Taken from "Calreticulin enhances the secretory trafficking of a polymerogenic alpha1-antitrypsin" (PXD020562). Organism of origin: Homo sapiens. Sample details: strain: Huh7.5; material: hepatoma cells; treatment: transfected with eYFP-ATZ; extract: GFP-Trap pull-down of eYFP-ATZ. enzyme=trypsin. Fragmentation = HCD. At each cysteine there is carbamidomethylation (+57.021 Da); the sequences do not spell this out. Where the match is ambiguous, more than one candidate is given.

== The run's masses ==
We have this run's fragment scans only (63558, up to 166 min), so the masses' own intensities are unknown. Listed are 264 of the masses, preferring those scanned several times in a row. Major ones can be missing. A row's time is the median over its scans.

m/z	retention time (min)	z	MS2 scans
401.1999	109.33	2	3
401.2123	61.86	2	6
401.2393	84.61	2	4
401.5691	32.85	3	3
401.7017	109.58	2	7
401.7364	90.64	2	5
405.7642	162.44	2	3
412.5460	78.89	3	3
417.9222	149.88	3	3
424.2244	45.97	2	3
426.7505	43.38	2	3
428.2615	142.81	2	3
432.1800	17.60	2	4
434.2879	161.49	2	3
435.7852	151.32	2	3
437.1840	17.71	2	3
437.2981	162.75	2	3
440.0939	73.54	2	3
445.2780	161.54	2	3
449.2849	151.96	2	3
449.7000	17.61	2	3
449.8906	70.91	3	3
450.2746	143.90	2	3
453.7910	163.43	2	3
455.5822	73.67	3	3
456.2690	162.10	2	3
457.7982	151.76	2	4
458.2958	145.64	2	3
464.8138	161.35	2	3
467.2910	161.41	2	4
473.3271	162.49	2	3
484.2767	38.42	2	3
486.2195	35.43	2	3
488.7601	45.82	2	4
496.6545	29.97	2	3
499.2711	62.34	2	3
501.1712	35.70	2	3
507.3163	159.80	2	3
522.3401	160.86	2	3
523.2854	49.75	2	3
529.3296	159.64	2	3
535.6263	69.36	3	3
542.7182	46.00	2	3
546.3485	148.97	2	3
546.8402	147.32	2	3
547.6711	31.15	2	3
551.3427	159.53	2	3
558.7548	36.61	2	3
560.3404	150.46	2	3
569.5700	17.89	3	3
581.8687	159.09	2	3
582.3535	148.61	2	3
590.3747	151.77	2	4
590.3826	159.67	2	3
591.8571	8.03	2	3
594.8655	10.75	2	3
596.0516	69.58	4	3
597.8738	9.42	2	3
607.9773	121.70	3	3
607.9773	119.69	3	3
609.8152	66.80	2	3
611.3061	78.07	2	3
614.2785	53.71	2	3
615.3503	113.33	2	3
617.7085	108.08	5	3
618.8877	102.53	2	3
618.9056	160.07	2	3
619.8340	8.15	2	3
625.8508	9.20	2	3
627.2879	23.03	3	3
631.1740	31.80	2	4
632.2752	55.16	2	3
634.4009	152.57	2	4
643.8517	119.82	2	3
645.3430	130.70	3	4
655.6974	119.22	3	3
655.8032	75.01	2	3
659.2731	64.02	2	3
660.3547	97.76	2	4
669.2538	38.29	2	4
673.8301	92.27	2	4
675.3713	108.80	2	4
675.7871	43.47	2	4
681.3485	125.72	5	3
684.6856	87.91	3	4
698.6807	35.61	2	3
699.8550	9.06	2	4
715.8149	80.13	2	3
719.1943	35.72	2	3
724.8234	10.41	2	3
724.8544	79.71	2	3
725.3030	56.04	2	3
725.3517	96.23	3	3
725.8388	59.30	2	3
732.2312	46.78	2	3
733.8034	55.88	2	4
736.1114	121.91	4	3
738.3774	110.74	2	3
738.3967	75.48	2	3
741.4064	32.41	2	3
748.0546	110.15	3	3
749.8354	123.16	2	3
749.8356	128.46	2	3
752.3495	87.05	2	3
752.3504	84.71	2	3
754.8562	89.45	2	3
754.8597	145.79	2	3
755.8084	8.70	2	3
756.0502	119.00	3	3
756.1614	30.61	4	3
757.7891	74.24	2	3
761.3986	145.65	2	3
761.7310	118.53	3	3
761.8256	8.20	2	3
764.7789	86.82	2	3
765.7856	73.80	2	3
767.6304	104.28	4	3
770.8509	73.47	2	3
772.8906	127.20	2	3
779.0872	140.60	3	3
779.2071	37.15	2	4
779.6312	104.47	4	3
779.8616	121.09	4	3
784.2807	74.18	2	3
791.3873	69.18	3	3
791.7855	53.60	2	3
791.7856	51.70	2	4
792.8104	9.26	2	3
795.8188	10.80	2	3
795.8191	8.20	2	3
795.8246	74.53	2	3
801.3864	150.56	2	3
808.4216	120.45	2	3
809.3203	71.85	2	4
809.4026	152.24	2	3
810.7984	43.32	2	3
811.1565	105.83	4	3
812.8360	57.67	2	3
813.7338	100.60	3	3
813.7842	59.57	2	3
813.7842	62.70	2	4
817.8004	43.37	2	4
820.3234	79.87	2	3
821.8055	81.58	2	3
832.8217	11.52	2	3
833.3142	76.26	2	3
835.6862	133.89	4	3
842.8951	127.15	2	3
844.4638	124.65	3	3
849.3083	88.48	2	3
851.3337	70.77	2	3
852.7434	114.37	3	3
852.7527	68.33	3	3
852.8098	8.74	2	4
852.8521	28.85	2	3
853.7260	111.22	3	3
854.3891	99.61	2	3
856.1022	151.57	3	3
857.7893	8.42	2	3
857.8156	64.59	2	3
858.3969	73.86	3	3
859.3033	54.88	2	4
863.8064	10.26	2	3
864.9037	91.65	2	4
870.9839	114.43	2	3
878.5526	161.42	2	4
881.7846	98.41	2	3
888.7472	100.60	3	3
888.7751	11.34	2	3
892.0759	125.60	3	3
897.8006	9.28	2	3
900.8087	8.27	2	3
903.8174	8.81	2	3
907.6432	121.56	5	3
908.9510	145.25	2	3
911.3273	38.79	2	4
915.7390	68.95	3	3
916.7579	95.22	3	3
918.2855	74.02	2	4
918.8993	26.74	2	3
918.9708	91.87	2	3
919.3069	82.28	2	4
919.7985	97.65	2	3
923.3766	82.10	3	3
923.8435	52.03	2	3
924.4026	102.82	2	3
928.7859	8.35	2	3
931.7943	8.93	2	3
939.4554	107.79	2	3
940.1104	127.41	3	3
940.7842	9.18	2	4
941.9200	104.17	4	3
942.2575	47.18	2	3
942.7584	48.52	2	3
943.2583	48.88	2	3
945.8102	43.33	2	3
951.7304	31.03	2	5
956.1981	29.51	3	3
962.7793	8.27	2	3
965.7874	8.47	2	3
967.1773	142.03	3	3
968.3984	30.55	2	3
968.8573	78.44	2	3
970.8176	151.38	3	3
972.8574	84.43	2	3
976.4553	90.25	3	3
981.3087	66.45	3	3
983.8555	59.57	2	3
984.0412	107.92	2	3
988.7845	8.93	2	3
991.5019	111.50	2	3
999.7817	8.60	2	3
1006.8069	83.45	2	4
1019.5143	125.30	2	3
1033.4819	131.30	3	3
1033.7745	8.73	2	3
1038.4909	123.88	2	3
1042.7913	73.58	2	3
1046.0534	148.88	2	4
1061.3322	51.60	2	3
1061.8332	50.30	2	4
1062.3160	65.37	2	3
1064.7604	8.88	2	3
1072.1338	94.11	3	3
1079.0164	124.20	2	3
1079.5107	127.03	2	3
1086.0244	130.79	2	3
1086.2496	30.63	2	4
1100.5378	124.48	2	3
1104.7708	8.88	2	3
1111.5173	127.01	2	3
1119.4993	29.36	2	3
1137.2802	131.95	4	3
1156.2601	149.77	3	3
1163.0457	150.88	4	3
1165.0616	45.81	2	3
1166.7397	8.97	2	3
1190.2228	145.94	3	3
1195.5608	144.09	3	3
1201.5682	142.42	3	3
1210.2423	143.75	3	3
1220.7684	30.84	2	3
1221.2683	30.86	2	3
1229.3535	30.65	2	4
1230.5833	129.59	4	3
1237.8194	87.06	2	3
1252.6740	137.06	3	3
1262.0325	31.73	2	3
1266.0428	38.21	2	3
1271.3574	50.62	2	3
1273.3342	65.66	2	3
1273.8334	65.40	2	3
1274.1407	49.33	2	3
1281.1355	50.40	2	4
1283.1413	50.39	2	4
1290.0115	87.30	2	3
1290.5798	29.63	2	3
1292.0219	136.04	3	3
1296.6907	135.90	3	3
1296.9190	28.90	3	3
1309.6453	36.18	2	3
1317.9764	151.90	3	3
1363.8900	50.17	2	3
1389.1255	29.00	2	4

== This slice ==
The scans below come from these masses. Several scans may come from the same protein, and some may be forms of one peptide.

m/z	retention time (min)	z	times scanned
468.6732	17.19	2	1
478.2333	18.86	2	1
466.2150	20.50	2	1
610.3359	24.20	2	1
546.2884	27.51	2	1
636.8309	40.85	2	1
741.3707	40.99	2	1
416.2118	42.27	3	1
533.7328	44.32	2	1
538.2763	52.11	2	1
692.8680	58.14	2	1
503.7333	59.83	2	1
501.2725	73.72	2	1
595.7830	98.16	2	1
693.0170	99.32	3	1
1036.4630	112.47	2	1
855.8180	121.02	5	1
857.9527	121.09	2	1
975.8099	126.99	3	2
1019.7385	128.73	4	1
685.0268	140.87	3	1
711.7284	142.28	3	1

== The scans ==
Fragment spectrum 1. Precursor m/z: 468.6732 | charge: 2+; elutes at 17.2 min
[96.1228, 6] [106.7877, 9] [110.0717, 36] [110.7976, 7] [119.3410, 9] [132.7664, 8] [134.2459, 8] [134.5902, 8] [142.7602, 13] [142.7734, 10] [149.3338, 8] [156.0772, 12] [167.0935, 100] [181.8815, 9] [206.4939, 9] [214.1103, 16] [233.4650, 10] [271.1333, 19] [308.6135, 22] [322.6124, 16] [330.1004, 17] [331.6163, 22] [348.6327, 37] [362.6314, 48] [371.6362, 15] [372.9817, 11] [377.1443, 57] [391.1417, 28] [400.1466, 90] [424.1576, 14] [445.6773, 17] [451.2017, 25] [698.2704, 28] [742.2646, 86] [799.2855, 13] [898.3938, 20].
Peptide call: unidentified

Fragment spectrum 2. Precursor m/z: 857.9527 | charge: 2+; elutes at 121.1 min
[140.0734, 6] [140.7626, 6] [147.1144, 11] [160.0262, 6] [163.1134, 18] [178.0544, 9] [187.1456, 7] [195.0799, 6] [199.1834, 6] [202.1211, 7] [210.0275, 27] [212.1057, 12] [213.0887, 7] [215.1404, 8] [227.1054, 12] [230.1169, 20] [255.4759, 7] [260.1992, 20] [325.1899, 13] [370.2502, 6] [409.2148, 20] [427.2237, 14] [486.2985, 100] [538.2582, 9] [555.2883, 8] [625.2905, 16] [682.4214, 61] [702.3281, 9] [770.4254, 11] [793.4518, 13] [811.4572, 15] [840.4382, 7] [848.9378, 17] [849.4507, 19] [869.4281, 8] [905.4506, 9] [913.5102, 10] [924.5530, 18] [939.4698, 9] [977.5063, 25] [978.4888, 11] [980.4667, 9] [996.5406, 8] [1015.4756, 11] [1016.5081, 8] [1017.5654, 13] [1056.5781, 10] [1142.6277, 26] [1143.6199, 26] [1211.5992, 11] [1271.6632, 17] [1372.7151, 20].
Peptide call: QTLTESMLEPVPELK 99%
Source protein: Ubiquitin conjugation factor E4 B (UBE4B, O95155)
Peak identities:
- 147.1144: y1
- 187.1456: TL-CO internal
- 202.1211: a2
- 212.1057: b2-H2O
- 213.0887: b2-NH3
- 215.1404: TL internal
- 227.1054: EP internal
- 230.1169: b2
- 260.1992: y2
- 325.1899: b3-H2O
- 427.2237: b4-NH3
- 486.2985: y4
- 555.2883: b5-H2O
- 682.4214: y6
- 793.4518: y7-H2O
- 811.4572: y7
- 849.4507: precursor-NH3++
- 924.5530: y8
- 1015.4756: b9-H2O
- 1142.6277: y10
- 1211.5992: b11-H2O
- 1271.6632: y11
- 1372.7151: y12

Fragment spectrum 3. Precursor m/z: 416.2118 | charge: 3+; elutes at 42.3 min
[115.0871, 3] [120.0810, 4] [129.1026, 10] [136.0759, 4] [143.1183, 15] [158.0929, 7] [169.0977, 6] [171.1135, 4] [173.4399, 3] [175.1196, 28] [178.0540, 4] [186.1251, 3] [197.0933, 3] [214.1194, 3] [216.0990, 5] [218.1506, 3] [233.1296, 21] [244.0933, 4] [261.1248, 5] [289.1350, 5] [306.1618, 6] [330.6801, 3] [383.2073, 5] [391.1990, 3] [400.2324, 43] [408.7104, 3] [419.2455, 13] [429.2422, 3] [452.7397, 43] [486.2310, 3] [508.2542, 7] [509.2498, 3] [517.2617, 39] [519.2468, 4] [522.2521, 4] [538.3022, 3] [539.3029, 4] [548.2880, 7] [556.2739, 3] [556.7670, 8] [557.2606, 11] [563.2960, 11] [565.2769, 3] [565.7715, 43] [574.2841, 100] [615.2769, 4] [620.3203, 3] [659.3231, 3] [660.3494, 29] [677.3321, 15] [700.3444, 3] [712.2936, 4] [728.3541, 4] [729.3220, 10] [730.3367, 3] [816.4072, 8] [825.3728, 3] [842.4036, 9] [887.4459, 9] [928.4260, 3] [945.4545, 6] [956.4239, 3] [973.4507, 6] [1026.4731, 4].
Peptide call: VNEAREELMR 99%
Source protein: ADP-ribosylation factor 1 (ARF1, P84077) (or a close relative)
Peak identities:
- 158.0929: y1-NH3
- 175.1196: y1
- 186.1251: a2
- 197.0933: b2-NH3
- 214.1194: b2
- 216.0990: NE-CO internal
- 244.0933: NE internal
- 289.1350: y2-NH3
- 306.1618: y2
- 408.7104: y6-NH3++
- 419.2455: y3
- 452.7397: y7++
- 486.2310: EARE internal
- 508.2542: y8-H2O++
- 517.2617: y8++
- 548.2880: y4
- 565.2769: y9-H2O++
- 565.7715: y9-NH3++
- 574.2841: y9++
- 659.3231: y5-H2O
- 677.3321: y5
- 816.4072: y6-NH3
- 887.4459: y7-NH3

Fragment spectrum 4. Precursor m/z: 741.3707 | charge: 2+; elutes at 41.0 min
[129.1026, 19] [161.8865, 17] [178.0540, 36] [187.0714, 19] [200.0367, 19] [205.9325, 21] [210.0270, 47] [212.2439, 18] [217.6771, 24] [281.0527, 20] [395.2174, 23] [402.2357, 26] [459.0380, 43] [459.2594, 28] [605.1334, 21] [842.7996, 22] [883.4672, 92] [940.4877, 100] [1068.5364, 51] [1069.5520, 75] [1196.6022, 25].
Peptide call: GEVGAGAGPGAQAGPSAK 90%
Source protein: Isoform 2 of Ubiquitin carboxyl-terminal hydrolase 19 (USP19, O94966-2)
Peak identities:
- 129.1026: y1-H2O
- 187.0714: b2
- 402.2357: y4
- 459.2594: y5
- 883.4672: y10
- 940.4877: y11
- 1068.5364: y13
- 1196.6022: y15

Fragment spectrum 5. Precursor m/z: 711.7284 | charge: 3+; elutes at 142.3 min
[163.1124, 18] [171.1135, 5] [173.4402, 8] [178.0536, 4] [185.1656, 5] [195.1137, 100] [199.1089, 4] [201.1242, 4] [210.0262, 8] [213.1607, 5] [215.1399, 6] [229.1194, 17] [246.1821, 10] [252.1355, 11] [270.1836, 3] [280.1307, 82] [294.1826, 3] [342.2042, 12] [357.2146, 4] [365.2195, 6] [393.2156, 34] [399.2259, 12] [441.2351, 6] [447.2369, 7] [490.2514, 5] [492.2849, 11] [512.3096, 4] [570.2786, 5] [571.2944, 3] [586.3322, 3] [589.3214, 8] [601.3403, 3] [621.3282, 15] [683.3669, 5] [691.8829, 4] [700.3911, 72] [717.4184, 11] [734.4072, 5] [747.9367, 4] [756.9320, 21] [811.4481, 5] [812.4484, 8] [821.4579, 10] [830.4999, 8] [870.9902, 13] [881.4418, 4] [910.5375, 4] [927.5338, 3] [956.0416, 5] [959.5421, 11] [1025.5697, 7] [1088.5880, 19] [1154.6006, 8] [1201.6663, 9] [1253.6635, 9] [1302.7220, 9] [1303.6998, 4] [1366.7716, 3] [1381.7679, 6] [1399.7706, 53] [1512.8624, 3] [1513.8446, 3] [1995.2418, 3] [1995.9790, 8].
Peptide call: none found

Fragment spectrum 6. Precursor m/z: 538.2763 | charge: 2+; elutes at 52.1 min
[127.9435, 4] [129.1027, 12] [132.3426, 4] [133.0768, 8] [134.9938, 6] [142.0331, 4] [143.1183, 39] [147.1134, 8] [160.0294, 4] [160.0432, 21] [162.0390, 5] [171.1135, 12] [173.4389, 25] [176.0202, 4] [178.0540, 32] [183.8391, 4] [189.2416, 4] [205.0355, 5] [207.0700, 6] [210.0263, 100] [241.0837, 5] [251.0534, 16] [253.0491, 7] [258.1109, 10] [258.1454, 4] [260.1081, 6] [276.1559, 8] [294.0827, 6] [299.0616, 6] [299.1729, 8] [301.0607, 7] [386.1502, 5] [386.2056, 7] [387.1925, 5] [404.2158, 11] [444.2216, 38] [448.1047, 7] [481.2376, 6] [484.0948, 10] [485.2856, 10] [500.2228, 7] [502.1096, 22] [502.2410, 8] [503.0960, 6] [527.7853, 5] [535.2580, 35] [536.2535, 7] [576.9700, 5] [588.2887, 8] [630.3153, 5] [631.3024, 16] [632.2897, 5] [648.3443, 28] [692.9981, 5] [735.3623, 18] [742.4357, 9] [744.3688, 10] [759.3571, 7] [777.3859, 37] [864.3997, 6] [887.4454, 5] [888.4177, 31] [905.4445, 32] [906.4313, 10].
Peptide call: AVQEIMQEK 99%
Source protein: Trifunctional purine biosynthetic protein adenosine-3 (GART, P22102)
Peak identities:
- 129.1027: y1-H2O
- 143.1183: a2
- 147.1134: y1
- 171.1135: b2
- 258.1109: QE internal
- 258.1454: y2-H2O
- 260.1081: MQ internal
- 276.1559: y2
- 299.1729: b3
- 386.2056: y3-H2O
- 387.1925: y3-NH3
- 404.2158: y3
- 444.2216: y7-H2O++
- 535.2580: y4
- 648.3443: y5
- 777.3859: y6
- 888.4177: y7-NH3
- 905.4445: y7

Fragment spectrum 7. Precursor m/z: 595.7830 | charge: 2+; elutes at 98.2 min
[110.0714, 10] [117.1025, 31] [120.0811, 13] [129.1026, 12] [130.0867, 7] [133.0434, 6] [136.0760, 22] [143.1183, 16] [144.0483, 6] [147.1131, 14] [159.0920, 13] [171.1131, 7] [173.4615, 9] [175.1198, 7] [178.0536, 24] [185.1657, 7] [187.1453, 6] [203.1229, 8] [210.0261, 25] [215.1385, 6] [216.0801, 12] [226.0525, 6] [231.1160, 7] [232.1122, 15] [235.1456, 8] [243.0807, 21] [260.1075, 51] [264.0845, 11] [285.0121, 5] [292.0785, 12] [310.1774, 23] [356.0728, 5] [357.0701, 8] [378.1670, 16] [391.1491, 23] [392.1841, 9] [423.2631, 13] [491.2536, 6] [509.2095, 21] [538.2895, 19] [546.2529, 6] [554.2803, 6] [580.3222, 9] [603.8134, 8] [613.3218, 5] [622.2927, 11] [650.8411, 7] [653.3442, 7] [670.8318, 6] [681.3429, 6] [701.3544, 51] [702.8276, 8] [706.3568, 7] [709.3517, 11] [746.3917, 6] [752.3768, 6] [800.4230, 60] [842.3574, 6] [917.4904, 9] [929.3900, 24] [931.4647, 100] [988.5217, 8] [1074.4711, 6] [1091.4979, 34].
Peptide call: VCMVYDLYK 99%
Source protein: Bifunctional purine biosynthesis protein ATIC (ATIC, P31939)
Peak identities:
- 129.1026: y1-H2O
- 130.0867: y1-NH3
- 133.0434: immonium C(cam)
- 136.0760: immonium Y
- 147.1131: y1
- 203.1229: MV-CO internal
- 231.1160: MV internal
- 232.1122: a2
- 260.1075: b2
- 264.0845: CM-CO internal
- 292.0785: CM internal
- 310.1774: y2
- 378.1670: VYD internal
- 391.1491: b3
- 392.1841: YDL internal
- 423.2631: y3
- 491.2536: VYDL internal
- 509.2095: MVYD internal
- 538.2895: y4
- 546.2529: y8++
- 701.3544: y5
- 800.4230: y6
- 931.4647: y7
- 1074.4711: y8-NH3
- 1091.4979: y8

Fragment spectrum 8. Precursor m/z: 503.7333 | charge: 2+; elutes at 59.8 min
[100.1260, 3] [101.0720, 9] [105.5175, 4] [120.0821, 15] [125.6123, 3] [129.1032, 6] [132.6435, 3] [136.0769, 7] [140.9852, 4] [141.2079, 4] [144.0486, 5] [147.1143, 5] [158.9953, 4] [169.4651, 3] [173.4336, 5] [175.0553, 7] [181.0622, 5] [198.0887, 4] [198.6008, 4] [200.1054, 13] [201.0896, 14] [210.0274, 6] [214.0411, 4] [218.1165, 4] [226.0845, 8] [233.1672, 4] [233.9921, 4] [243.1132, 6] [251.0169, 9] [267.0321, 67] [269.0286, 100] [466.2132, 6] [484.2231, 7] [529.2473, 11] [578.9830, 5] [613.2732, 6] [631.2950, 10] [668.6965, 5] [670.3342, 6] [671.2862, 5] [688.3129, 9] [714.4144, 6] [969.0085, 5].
Peptide call: QNPSGFGTQA 99%
Source protein: UDP-glucose 4-epimerase (GALE, Q14376)
Peak identities:
- 101.0720: a1
- 120.0821: immonium F
- 200.1054: y2-H2O
- 201.0896: y2-NH3
- 218.1165: y2
- 226.0845: b2-NH3
- 243.1132: b2
- 466.2132: b5-H2O
- 484.2231: b5
- 631.2950: b6
- 671.2862: b7-NH3
- 688.3129: b7

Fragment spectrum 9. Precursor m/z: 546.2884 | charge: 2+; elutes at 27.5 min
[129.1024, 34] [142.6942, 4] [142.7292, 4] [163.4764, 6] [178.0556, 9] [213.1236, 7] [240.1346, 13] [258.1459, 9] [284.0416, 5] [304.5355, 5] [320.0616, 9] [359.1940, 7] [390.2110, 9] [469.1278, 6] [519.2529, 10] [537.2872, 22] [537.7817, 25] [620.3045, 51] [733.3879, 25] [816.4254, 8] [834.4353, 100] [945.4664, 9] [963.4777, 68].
Peptide call: KETITESAGR 99%
Source protein: Calcium load-activated calcium channel (TMCO1, Q9UM00)
Peak identities:
- 240.1346: b2-H2O
- 258.1459: b2
- 359.1940: b3
- 390.2110: y4
- 519.2529: y5
- 537.2872: precursor-H2O++
- 537.7817: precursor-NH3++
- 620.3045: y6
- 733.3879: y7
- 816.4254: y8-H2O
- 834.4353: y8
- 945.4664: y9-H2O
- 963.4777: y9

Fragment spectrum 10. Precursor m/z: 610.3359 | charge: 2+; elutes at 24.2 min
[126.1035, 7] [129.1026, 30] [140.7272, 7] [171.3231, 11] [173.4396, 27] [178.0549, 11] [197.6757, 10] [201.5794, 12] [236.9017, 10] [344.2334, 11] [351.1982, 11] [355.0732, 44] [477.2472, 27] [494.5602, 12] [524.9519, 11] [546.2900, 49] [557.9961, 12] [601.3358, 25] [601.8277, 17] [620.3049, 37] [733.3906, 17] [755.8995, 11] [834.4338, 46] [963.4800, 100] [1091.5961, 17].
Against scan 9, the neutral mass is about 128.10 Da heavier. The peaks in common include that scan's y6, y7, y8 and y9.
Peptide call: KKETITESAGR 99%
Source protein: Calcium load-activated calcium channel (TMCO1, Q9UM00)
Peak identities:
- 546.2900: y10++
- 601.3358: precursor-H2O++
- 601.8277: precursor-NH3++
- 620.3049: y6
- 733.3906: y7
- 834.4338: y8
- 963.4800: y9

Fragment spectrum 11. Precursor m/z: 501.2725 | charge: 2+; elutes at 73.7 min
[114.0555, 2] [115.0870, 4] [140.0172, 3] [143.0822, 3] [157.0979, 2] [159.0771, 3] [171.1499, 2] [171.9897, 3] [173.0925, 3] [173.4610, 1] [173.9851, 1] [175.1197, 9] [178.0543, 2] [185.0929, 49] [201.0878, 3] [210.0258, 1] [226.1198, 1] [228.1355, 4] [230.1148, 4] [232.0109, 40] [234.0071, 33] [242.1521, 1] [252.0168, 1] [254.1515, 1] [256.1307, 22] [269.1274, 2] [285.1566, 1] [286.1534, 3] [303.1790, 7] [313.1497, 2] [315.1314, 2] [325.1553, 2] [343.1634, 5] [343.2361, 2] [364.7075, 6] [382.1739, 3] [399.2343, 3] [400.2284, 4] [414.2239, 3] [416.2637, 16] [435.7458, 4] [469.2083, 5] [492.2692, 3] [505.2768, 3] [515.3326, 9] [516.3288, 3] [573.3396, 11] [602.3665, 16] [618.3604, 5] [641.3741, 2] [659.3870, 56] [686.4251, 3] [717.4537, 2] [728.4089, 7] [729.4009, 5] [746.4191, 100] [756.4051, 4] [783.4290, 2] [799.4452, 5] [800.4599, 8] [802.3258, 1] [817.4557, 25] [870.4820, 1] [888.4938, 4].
Peptide call: (+42.01)-AAASGSVLQR 99%
Source protein: Lysophospholipase-like protein 1 (LYPLAL1, Q5VWZ2)
Peak identities:
- 114.0555: b1
- 115.0870: AA-CO internal
- 143.0822: AA internal
- 157.0979: a2
- 159.0771: AS internal
- 175.1197: y1
- 185.0929: b2
- 228.1355: a3
- 230.1148: AAS internal
- 242.1521: LQ internal
- 256.1307: b3
- 286.1534: y2-NH3
- 303.1790: y2
- 325.1553: b4-H2O
- 343.1634: b4
- 364.7075: y7-H2O++
- 382.1739: b5-H2O
- 399.2343: y3-NH3
- 400.2284: y8-H2O++
- 416.2637: y3
- 435.7458: y9-H2O++
- 469.2083: b6-H2O
- 492.2692: precursor-H2O++
- 515.3326: y4
- 602.3665: y5
- 641.3741: y6-H2O
- 659.3870: y6
- 728.4089: y7-H2O
- 746.4191: y7
- 799.4452: y8-H2O
- 817.4557: y8
- 870.4820: y9-H2O
- 888.4938: y9

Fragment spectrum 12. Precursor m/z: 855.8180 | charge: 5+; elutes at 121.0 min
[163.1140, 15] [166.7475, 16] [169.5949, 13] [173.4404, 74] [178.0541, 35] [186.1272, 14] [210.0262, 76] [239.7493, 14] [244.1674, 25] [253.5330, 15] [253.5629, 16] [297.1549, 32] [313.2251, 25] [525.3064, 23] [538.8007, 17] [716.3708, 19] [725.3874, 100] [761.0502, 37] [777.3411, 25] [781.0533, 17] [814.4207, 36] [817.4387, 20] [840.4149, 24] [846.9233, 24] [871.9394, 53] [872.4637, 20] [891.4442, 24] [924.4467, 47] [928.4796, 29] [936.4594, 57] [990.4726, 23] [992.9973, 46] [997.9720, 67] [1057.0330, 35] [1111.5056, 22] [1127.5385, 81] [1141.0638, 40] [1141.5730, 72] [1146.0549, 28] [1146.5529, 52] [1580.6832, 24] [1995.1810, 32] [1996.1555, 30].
Peptide call: AKIPDPSAVKPEDWDESEPAQIEDSSVVKPAGWLDDEPK 90%
Source protein: Calmegin (CLGN, O14967)
Peak identities:
- 244.1674: y2
- 297.1549: PAQ internal
- 313.2251: b3
- 525.3064: b5
- 761.0502: y21+++
- 814.4207: y15++
- 871.9394: y16++
- 924.4467: b17-H2O++
- 936.4594: y17++
- 992.9973: y18++
- 997.9720: b18++
- 1057.0330: y19++
- 1127.5385: y10
- 1141.0638: y21++
- 1141.5730: y21++ 13C
- 1146.0549: b21++
- 1146.5529: b21++ 13C

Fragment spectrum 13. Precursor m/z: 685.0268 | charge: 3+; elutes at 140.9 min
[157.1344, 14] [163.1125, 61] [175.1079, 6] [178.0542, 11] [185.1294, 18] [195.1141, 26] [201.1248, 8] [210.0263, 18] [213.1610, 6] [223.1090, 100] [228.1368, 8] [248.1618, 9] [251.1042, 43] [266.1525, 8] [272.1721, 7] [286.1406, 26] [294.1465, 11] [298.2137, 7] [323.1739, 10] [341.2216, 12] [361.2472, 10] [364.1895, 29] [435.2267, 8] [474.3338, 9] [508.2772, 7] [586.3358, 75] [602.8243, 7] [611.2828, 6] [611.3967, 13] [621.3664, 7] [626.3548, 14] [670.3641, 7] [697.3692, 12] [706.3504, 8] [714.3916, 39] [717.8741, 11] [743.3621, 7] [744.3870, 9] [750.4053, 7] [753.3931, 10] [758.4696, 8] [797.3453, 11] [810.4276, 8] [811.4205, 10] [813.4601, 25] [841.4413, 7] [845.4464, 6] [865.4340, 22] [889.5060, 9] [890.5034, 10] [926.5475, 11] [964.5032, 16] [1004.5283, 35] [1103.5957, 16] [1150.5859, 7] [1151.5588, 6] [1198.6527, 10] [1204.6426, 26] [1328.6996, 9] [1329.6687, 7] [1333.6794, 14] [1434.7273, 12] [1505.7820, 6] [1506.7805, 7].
Peptide call: SYLALATETVDMFHILTK 99%
Source protein: Ubiquitin conjugation factor E4 B (UBE4B, O95155)
Peak identities:
- 223.1090: a2
- 248.1618: y2
- 251.1042: b2
- 298.2137: LAL internal
- 361.2472: y3
- 364.1895: b3
- 435.2267: b4
- 474.3338: y4
- 602.8243: y10++
- 611.3967: y5
- 717.8741: y12++
- 744.3870: y13-H2O++
- 753.3931: y13++
- 758.4696: y6
- 845.4464: y15++
- 889.5060: y7
- 890.5034: y7 13C
- 1004.5283: y8
- 1103.5957: y9
- 1204.6426: y10
- 1333.6794: y11
- 1434.7273: y12
- 1505.7820: y13
- 1506.7805: y13 13C

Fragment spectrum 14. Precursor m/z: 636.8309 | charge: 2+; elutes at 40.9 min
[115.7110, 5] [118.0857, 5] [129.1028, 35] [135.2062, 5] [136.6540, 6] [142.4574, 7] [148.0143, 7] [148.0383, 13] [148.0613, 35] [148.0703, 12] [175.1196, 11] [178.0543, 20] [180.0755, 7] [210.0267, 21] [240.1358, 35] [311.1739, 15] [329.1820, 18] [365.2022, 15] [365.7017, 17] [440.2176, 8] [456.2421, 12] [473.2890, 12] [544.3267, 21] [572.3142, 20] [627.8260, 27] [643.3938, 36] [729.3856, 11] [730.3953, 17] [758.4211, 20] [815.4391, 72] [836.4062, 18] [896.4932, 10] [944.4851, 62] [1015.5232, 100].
Peptide call: EKAEGDVAALNR 99%
Source protein: Tropomyosin alpha-4 chain (TPM4, P67936)
Peak identities:
- 175.1196: y1
- 240.1358: b2-H2O
- 311.1739: b3-H2O
- 329.1820: b3
- 440.2176: b4-H2O
- 473.2890: y4
- 544.3267: y5
- 572.3142: y11++
- 627.8260: precursor-H2O++
- 643.3938: y6
- 758.4211: y7
- 815.4391: y8
- 944.4851: y9
- 1015.5232: y10

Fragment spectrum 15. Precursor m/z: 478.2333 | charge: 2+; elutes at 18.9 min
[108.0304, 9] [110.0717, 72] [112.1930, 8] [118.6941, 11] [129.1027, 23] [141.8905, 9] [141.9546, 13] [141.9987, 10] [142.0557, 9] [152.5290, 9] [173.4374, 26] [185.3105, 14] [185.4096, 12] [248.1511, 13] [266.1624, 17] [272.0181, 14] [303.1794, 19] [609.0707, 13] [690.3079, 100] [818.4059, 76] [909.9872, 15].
Peptide call: HKEEEQR 80%
Source protein: Optic atrophy 3 protein (OPA3, Q9H6K4), if the peptide is right
Peak identities:
- 110.0717: immonium H
- 248.1511: b2-H2O
- 266.1624: b2
- 303.1794: y2
- 690.3079: y5
- 818.4059: y6

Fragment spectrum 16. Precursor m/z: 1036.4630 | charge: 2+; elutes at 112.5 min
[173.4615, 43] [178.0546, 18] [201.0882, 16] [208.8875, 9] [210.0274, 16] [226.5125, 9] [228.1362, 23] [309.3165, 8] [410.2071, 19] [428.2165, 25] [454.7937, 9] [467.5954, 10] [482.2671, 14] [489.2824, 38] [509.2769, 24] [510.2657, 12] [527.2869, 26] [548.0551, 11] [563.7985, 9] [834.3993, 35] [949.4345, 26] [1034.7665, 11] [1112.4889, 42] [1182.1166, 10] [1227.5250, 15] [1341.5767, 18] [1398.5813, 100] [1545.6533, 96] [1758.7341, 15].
Peptide call: EALNVFGNDYDTEDGTGVR 99%
Source protein: UDP-glucose 4-epimerase (GALE, Q14376)
Peak identities:
- 201.0882: b2
- 228.1362: LN internal
- 410.2071: b4-H2O
- 428.2165: b4
- 489.2824: y5
- 509.2769: b5-H2O
- 510.2657: b5-NH3
- 527.2869: b5
- 834.3993: y8
- 949.4345: y9
- 1112.4889: y10
- 1227.5250: y11
- 1341.5767: y12
- 1398.5813: y13
- 1545.6533: y14

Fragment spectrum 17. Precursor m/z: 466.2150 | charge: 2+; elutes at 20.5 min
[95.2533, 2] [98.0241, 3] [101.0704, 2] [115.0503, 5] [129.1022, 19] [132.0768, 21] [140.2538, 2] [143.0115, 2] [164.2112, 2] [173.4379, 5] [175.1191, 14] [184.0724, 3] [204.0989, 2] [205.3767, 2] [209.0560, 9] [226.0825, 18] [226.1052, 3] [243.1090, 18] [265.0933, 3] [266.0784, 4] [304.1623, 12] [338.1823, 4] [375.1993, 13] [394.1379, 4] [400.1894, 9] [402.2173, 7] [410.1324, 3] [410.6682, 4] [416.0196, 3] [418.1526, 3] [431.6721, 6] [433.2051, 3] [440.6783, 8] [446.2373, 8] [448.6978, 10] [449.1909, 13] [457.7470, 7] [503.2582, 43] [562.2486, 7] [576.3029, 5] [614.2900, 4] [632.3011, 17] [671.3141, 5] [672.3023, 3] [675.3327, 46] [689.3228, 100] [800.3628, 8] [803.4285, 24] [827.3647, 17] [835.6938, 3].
Peptide call: NQGEGAAER 99%
Source protein: Acyl-CoA 6-desaturase (FADS2, O95864)
Peak identities:
- 101.0704: immonium Q
- 175.1191: y1
- 226.0825: b2-NH3
- 243.1090: b2
- 304.1623: y2
- 375.1993: y3
- 400.1894: y8-H2O++
- 446.2373: y4
- 503.2582: y5
- 614.2900: y6-H2O
- 632.3011: y6
- 671.3141: y7-H2O
- 672.3023: y7-NH3
- 689.3228: y7

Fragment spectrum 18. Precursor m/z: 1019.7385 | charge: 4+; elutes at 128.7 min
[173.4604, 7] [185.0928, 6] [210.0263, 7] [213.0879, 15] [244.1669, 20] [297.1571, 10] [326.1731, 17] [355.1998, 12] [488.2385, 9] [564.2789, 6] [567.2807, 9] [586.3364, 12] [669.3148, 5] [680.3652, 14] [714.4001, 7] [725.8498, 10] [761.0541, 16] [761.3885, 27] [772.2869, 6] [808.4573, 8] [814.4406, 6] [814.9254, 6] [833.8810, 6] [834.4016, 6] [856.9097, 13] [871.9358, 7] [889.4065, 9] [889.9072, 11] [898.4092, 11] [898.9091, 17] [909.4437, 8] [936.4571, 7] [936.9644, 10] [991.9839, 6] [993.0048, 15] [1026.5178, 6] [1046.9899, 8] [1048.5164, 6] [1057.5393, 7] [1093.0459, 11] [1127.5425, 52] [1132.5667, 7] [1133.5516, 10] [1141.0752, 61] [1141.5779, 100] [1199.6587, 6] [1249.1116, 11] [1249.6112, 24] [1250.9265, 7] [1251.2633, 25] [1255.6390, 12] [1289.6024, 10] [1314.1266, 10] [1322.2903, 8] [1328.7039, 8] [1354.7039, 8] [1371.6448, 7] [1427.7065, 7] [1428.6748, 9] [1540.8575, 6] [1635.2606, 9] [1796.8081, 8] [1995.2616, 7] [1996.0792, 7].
Relative to scan 12, this peptide measures about 199.13 Da lighter. The peaks in common include scan 12's y2, y10, y16++, y17++, y18++, y21++ and y21+++. Moved by the same mass, divided by the ion's charge: that scan's b5 to 326.1731 (b3 here), b18++ to 898.4092 (b16++ here).
Peptide call: IPDPSAVKPEDWDESEPAQIEDSSVVKPAGWLDDEPK 90%
Source protein: Calmegin (CLGN, O14967)
Peak identities:
- 185.0928: PS internal
- 213.0879: PD internal
- 244.1669: y2
- 297.1571: PAQ internal
- 326.1731: b3
- 355.1998: y3-H2O
- 488.2385: y4
- 564.2789: y10++
- 567.2807: PDPSAV internal
- 680.3652: b7
- 725.8498: b13++
- 761.0541: y21+++
- 761.3885: y21+++ 13C
- 772.2869: PEDWDE internal
- 808.4573: b8
- 833.8810: b15++
- 871.9358: y16++
- 889.4065: b16-H2O++
- 889.9072: b16-NH3++
- 898.4092: b16++
- 898.9091: b16++ 13C
- 936.4571: y17++
- 936.9644: y17++ 13C
- 993.0048: y18++
- 1048.5164: y19-NH3++
- 1127.5425: y10
- 1132.5667: b11-NH3
- 1141.0752: y21++
- 1141.5779: y21++ 13C
- 1249.1116: y23++
- 1249.6112: y23++ 13C
- 1250.9265: y34+++
- 1251.2633: y34+++ 13C
- 1255.6390: y11
- 1354.7039: y12

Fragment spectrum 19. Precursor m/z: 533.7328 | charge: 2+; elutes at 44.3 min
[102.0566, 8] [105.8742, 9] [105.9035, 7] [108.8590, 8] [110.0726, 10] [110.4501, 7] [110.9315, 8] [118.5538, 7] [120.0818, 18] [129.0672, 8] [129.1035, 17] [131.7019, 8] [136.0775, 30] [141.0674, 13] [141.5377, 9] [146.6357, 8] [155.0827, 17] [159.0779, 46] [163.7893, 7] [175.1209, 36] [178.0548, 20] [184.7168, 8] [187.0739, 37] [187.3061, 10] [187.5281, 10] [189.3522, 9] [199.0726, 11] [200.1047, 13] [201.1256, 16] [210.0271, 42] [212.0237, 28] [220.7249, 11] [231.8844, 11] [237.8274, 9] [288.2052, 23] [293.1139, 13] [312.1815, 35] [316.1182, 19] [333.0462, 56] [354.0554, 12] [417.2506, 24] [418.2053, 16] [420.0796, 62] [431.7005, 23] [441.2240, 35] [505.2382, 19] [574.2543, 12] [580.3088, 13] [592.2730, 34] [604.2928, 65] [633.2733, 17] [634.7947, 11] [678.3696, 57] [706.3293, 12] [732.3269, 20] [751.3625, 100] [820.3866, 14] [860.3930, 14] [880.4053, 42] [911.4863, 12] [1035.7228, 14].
Peptide call: DAEFYEHR 99%
Source protein: Bifunctional 3'-phosphoadenosine 5'-phosphosulfate synthase 2 (PAPSS2, O95340)
Peak identities:
- 102.0566: immonium E
- 110.0726: immonium H
- 120.0818: immonium F
- 136.0775: immonium Y
- 159.0779: a2
- 175.1209: y1
- 187.0739: b2
- 312.1815: y2
- 316.1182: b3
- 431.7005: y6-H2O++
- 441.2240: y3
- 604.2928: y4
- 751.3625: y5
- 880.4053: y6

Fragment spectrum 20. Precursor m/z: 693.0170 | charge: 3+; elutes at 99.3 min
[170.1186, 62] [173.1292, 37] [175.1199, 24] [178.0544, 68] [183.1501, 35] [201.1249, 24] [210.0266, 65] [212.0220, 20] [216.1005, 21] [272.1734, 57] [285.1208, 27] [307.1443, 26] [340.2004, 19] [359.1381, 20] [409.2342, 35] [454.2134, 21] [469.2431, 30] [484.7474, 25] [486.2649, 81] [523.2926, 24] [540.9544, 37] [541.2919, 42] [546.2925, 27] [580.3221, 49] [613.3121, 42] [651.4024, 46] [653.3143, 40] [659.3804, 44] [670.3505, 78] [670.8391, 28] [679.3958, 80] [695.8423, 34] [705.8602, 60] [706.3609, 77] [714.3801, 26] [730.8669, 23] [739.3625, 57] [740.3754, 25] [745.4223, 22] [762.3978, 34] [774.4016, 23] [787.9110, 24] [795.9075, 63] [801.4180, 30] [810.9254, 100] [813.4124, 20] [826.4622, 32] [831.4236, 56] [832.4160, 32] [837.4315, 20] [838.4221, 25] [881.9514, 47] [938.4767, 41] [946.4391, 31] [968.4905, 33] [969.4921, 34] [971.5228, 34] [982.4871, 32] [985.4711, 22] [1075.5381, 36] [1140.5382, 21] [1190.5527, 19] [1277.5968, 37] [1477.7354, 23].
Peptide call: ISNTAISISDHTALAQFCK 99%
Source protein: Trifunctional purine biosynthetic protein adenosine-3 (GART, P22102)
Peak identities:
- 173.1292: a2
- 201.1249: b2
- 307.1443: y2
- 454.2134: y3
- 469.2431: b5-H2O
- 653.3143: y5
- 670.3505: b7-NH3
- 695.8423: y12++
- 739.3625: y13++
- 795.9075: y14++
- 831.4236: y15++
- 837.4315: y7
- 881.9514: y16++
- 938.4767: y8
- 982.4871: y18++
- 985.4711: b10-NH3
- 1075.5381: y9
- 1190.5527: y10
- 1277.5968: y11
- 1477.7354: y13

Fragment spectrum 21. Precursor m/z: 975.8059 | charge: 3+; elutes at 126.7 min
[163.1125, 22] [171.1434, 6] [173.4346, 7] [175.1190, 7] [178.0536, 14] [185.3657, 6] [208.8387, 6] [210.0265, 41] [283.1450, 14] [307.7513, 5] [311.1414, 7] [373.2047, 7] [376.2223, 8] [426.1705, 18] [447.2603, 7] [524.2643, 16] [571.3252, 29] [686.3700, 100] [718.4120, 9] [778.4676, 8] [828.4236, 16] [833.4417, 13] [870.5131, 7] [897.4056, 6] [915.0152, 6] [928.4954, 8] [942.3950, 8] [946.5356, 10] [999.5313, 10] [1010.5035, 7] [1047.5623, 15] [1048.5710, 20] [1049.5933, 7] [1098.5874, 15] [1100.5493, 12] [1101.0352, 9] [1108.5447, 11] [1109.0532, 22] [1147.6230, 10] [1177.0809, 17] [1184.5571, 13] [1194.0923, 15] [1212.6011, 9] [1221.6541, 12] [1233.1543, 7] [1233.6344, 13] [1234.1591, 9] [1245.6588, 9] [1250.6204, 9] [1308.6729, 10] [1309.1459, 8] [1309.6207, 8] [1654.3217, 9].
Peptide call: YFDLGLPN(+0.98)RDQTDDQVTIDSALATQK 40%; or YFDLGLPNRDQTDDQ(+0.98)VTIDSALATQK 15%; or YFDLGLPNRDQ(+0.98)TDDQVTIDSALATQK 10%
Source protein: Isocitrate dehydrogenase [NADP], mitochondrial (IDH2, P48735), if the peptide is right
Peak identities, taking the likeliest candidate:
- 283.1450: a2
- 311.1414: b2
- 376.2223: y3
- 426.1705: b3
- 447.2603: y4
- 686.3700: y13-H2O++
- 718.4120: y7
- 833.4417: y8
- 928.4954: y9-H2O
- 946.5356: y9
- 1047.5623: y10
- 1100.5493: y20-NH3++
- 1109.0532: y20++
- 1194.0923: y22++
- 1250.6204: y23++

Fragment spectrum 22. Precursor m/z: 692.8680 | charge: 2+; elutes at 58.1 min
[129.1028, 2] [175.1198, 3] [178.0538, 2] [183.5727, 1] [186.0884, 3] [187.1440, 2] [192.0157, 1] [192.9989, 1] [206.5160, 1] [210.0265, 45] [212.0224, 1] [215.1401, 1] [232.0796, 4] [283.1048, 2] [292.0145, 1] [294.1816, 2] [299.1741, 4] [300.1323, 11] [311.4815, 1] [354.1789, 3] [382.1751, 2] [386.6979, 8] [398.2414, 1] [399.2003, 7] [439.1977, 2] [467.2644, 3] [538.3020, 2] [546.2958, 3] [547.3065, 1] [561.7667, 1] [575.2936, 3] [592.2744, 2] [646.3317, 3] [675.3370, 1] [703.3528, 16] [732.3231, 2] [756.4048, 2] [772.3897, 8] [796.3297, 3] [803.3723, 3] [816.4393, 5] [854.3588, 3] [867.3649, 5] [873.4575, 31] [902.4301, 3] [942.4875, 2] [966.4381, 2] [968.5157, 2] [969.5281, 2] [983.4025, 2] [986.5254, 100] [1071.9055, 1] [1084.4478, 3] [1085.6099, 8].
Peptide call: NGQVIGIGAGQQSR 99%
Source protein: Bifunctional purine biosynthesis protein ATIC (ATIC, P31939)
Peak identities:
- 175.1198: y1
- 186.0884: GQ internal
- 283.1048: b3-NH3
- 299.1741: GIGA internal
- 300.1323: b3
- 382.1751: b4-NH3
- 398.2414: GQVI internal
- 399.2003: b4
- 575.2936: y5
- 646.3317: y6
- 703.3528: y7
- 816.4393: y8
- 873.4575: y9
- 1085.6099: y11

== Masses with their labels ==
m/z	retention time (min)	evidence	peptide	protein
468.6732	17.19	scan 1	unlabelled	-
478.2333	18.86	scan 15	HKEEEQR (uncertain)	OPA3, if the peptide is right
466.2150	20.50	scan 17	NQGEGAAER	FADS2
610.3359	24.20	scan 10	KKETITESAGR	TMCO1
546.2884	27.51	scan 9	KETITESAGR	TMCO1
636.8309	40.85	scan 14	EKAEGDVAALNR	TPM4
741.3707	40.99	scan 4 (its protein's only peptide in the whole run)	GEVGAGAGPGAQAGPSAK	USP19 (rests on one peptide)
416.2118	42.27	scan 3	VNEAREELMR	ARF1 (or a close relative)
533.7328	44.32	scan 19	DAEFYEHR	PAPSS2
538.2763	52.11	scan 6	AVQEIMQEK	GART
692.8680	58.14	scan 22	NGQVIGIGAGQQSR	ATIC
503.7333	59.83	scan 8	QNPSGFGTQA	GALE
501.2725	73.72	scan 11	(+42.01)-AAASGSVLQR	LYPLAL1
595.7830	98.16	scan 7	VCMVYDLYK	ATIC
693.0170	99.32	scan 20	ISNTAISISDHTALAQFCK	GART
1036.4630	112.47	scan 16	EALNVFGNDYDTEDGTGVR	GALE
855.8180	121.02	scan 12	AKIPDPSAVKPEDWDESEPAQIEDSSVVKPAGWLDDEPK	CLGN
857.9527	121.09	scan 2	QTLTESMLEPVPELK	UBE4B
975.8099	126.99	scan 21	YFDLGLPN(+0.98)RDQTDDQVTIDSALATQK (only a guess)	IDH2, if the peptide is right
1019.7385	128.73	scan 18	IPDPSAVKPEDWDESEPAQIEDSSVVKPAGWLDDEPK	CLGN
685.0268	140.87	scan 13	SYLALATETVDMFHILTK	UBE4B
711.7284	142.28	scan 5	unlabelled	-

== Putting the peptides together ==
- Scans 2 and 13: 2 peptides of Ubiquitin conjugation factor E4 B (UBE4B, O95155). These scans cover residues 1085-1102 and 1273-1287 of its 1302 residues.
- Scans 6 and 20: 2 peptides of Trifunctional purine biosynthetic protein adenosine-3 (GART, P22102). These scans cover residues 45-63 and 170-178 of its 1010 residues.
- Scans 7 and 22: 2 peptides of Bifunctional purine biosynthesis protein ATIC (ATIC, P31939). These scans cover residues 286-294 and 438-451 of its 592 residues.
- Scans 8 and 16: 2 peptides of UDP-glucose 4-epimerase (GALE, Q14376). These scans cover residues 221-239 and 339-348 of its 348 residues.
- Scans 9 and 10: 2 peptides of Calcium load-activated calcium channel (TMCO1, Q9UM00). These scans cover residues 104-114 of its 239 residues.
- Scans 12 and 18: 2 peptides of Calmegin (CLGN, O14967). These scans cover residues 282-320 of its 610 residues.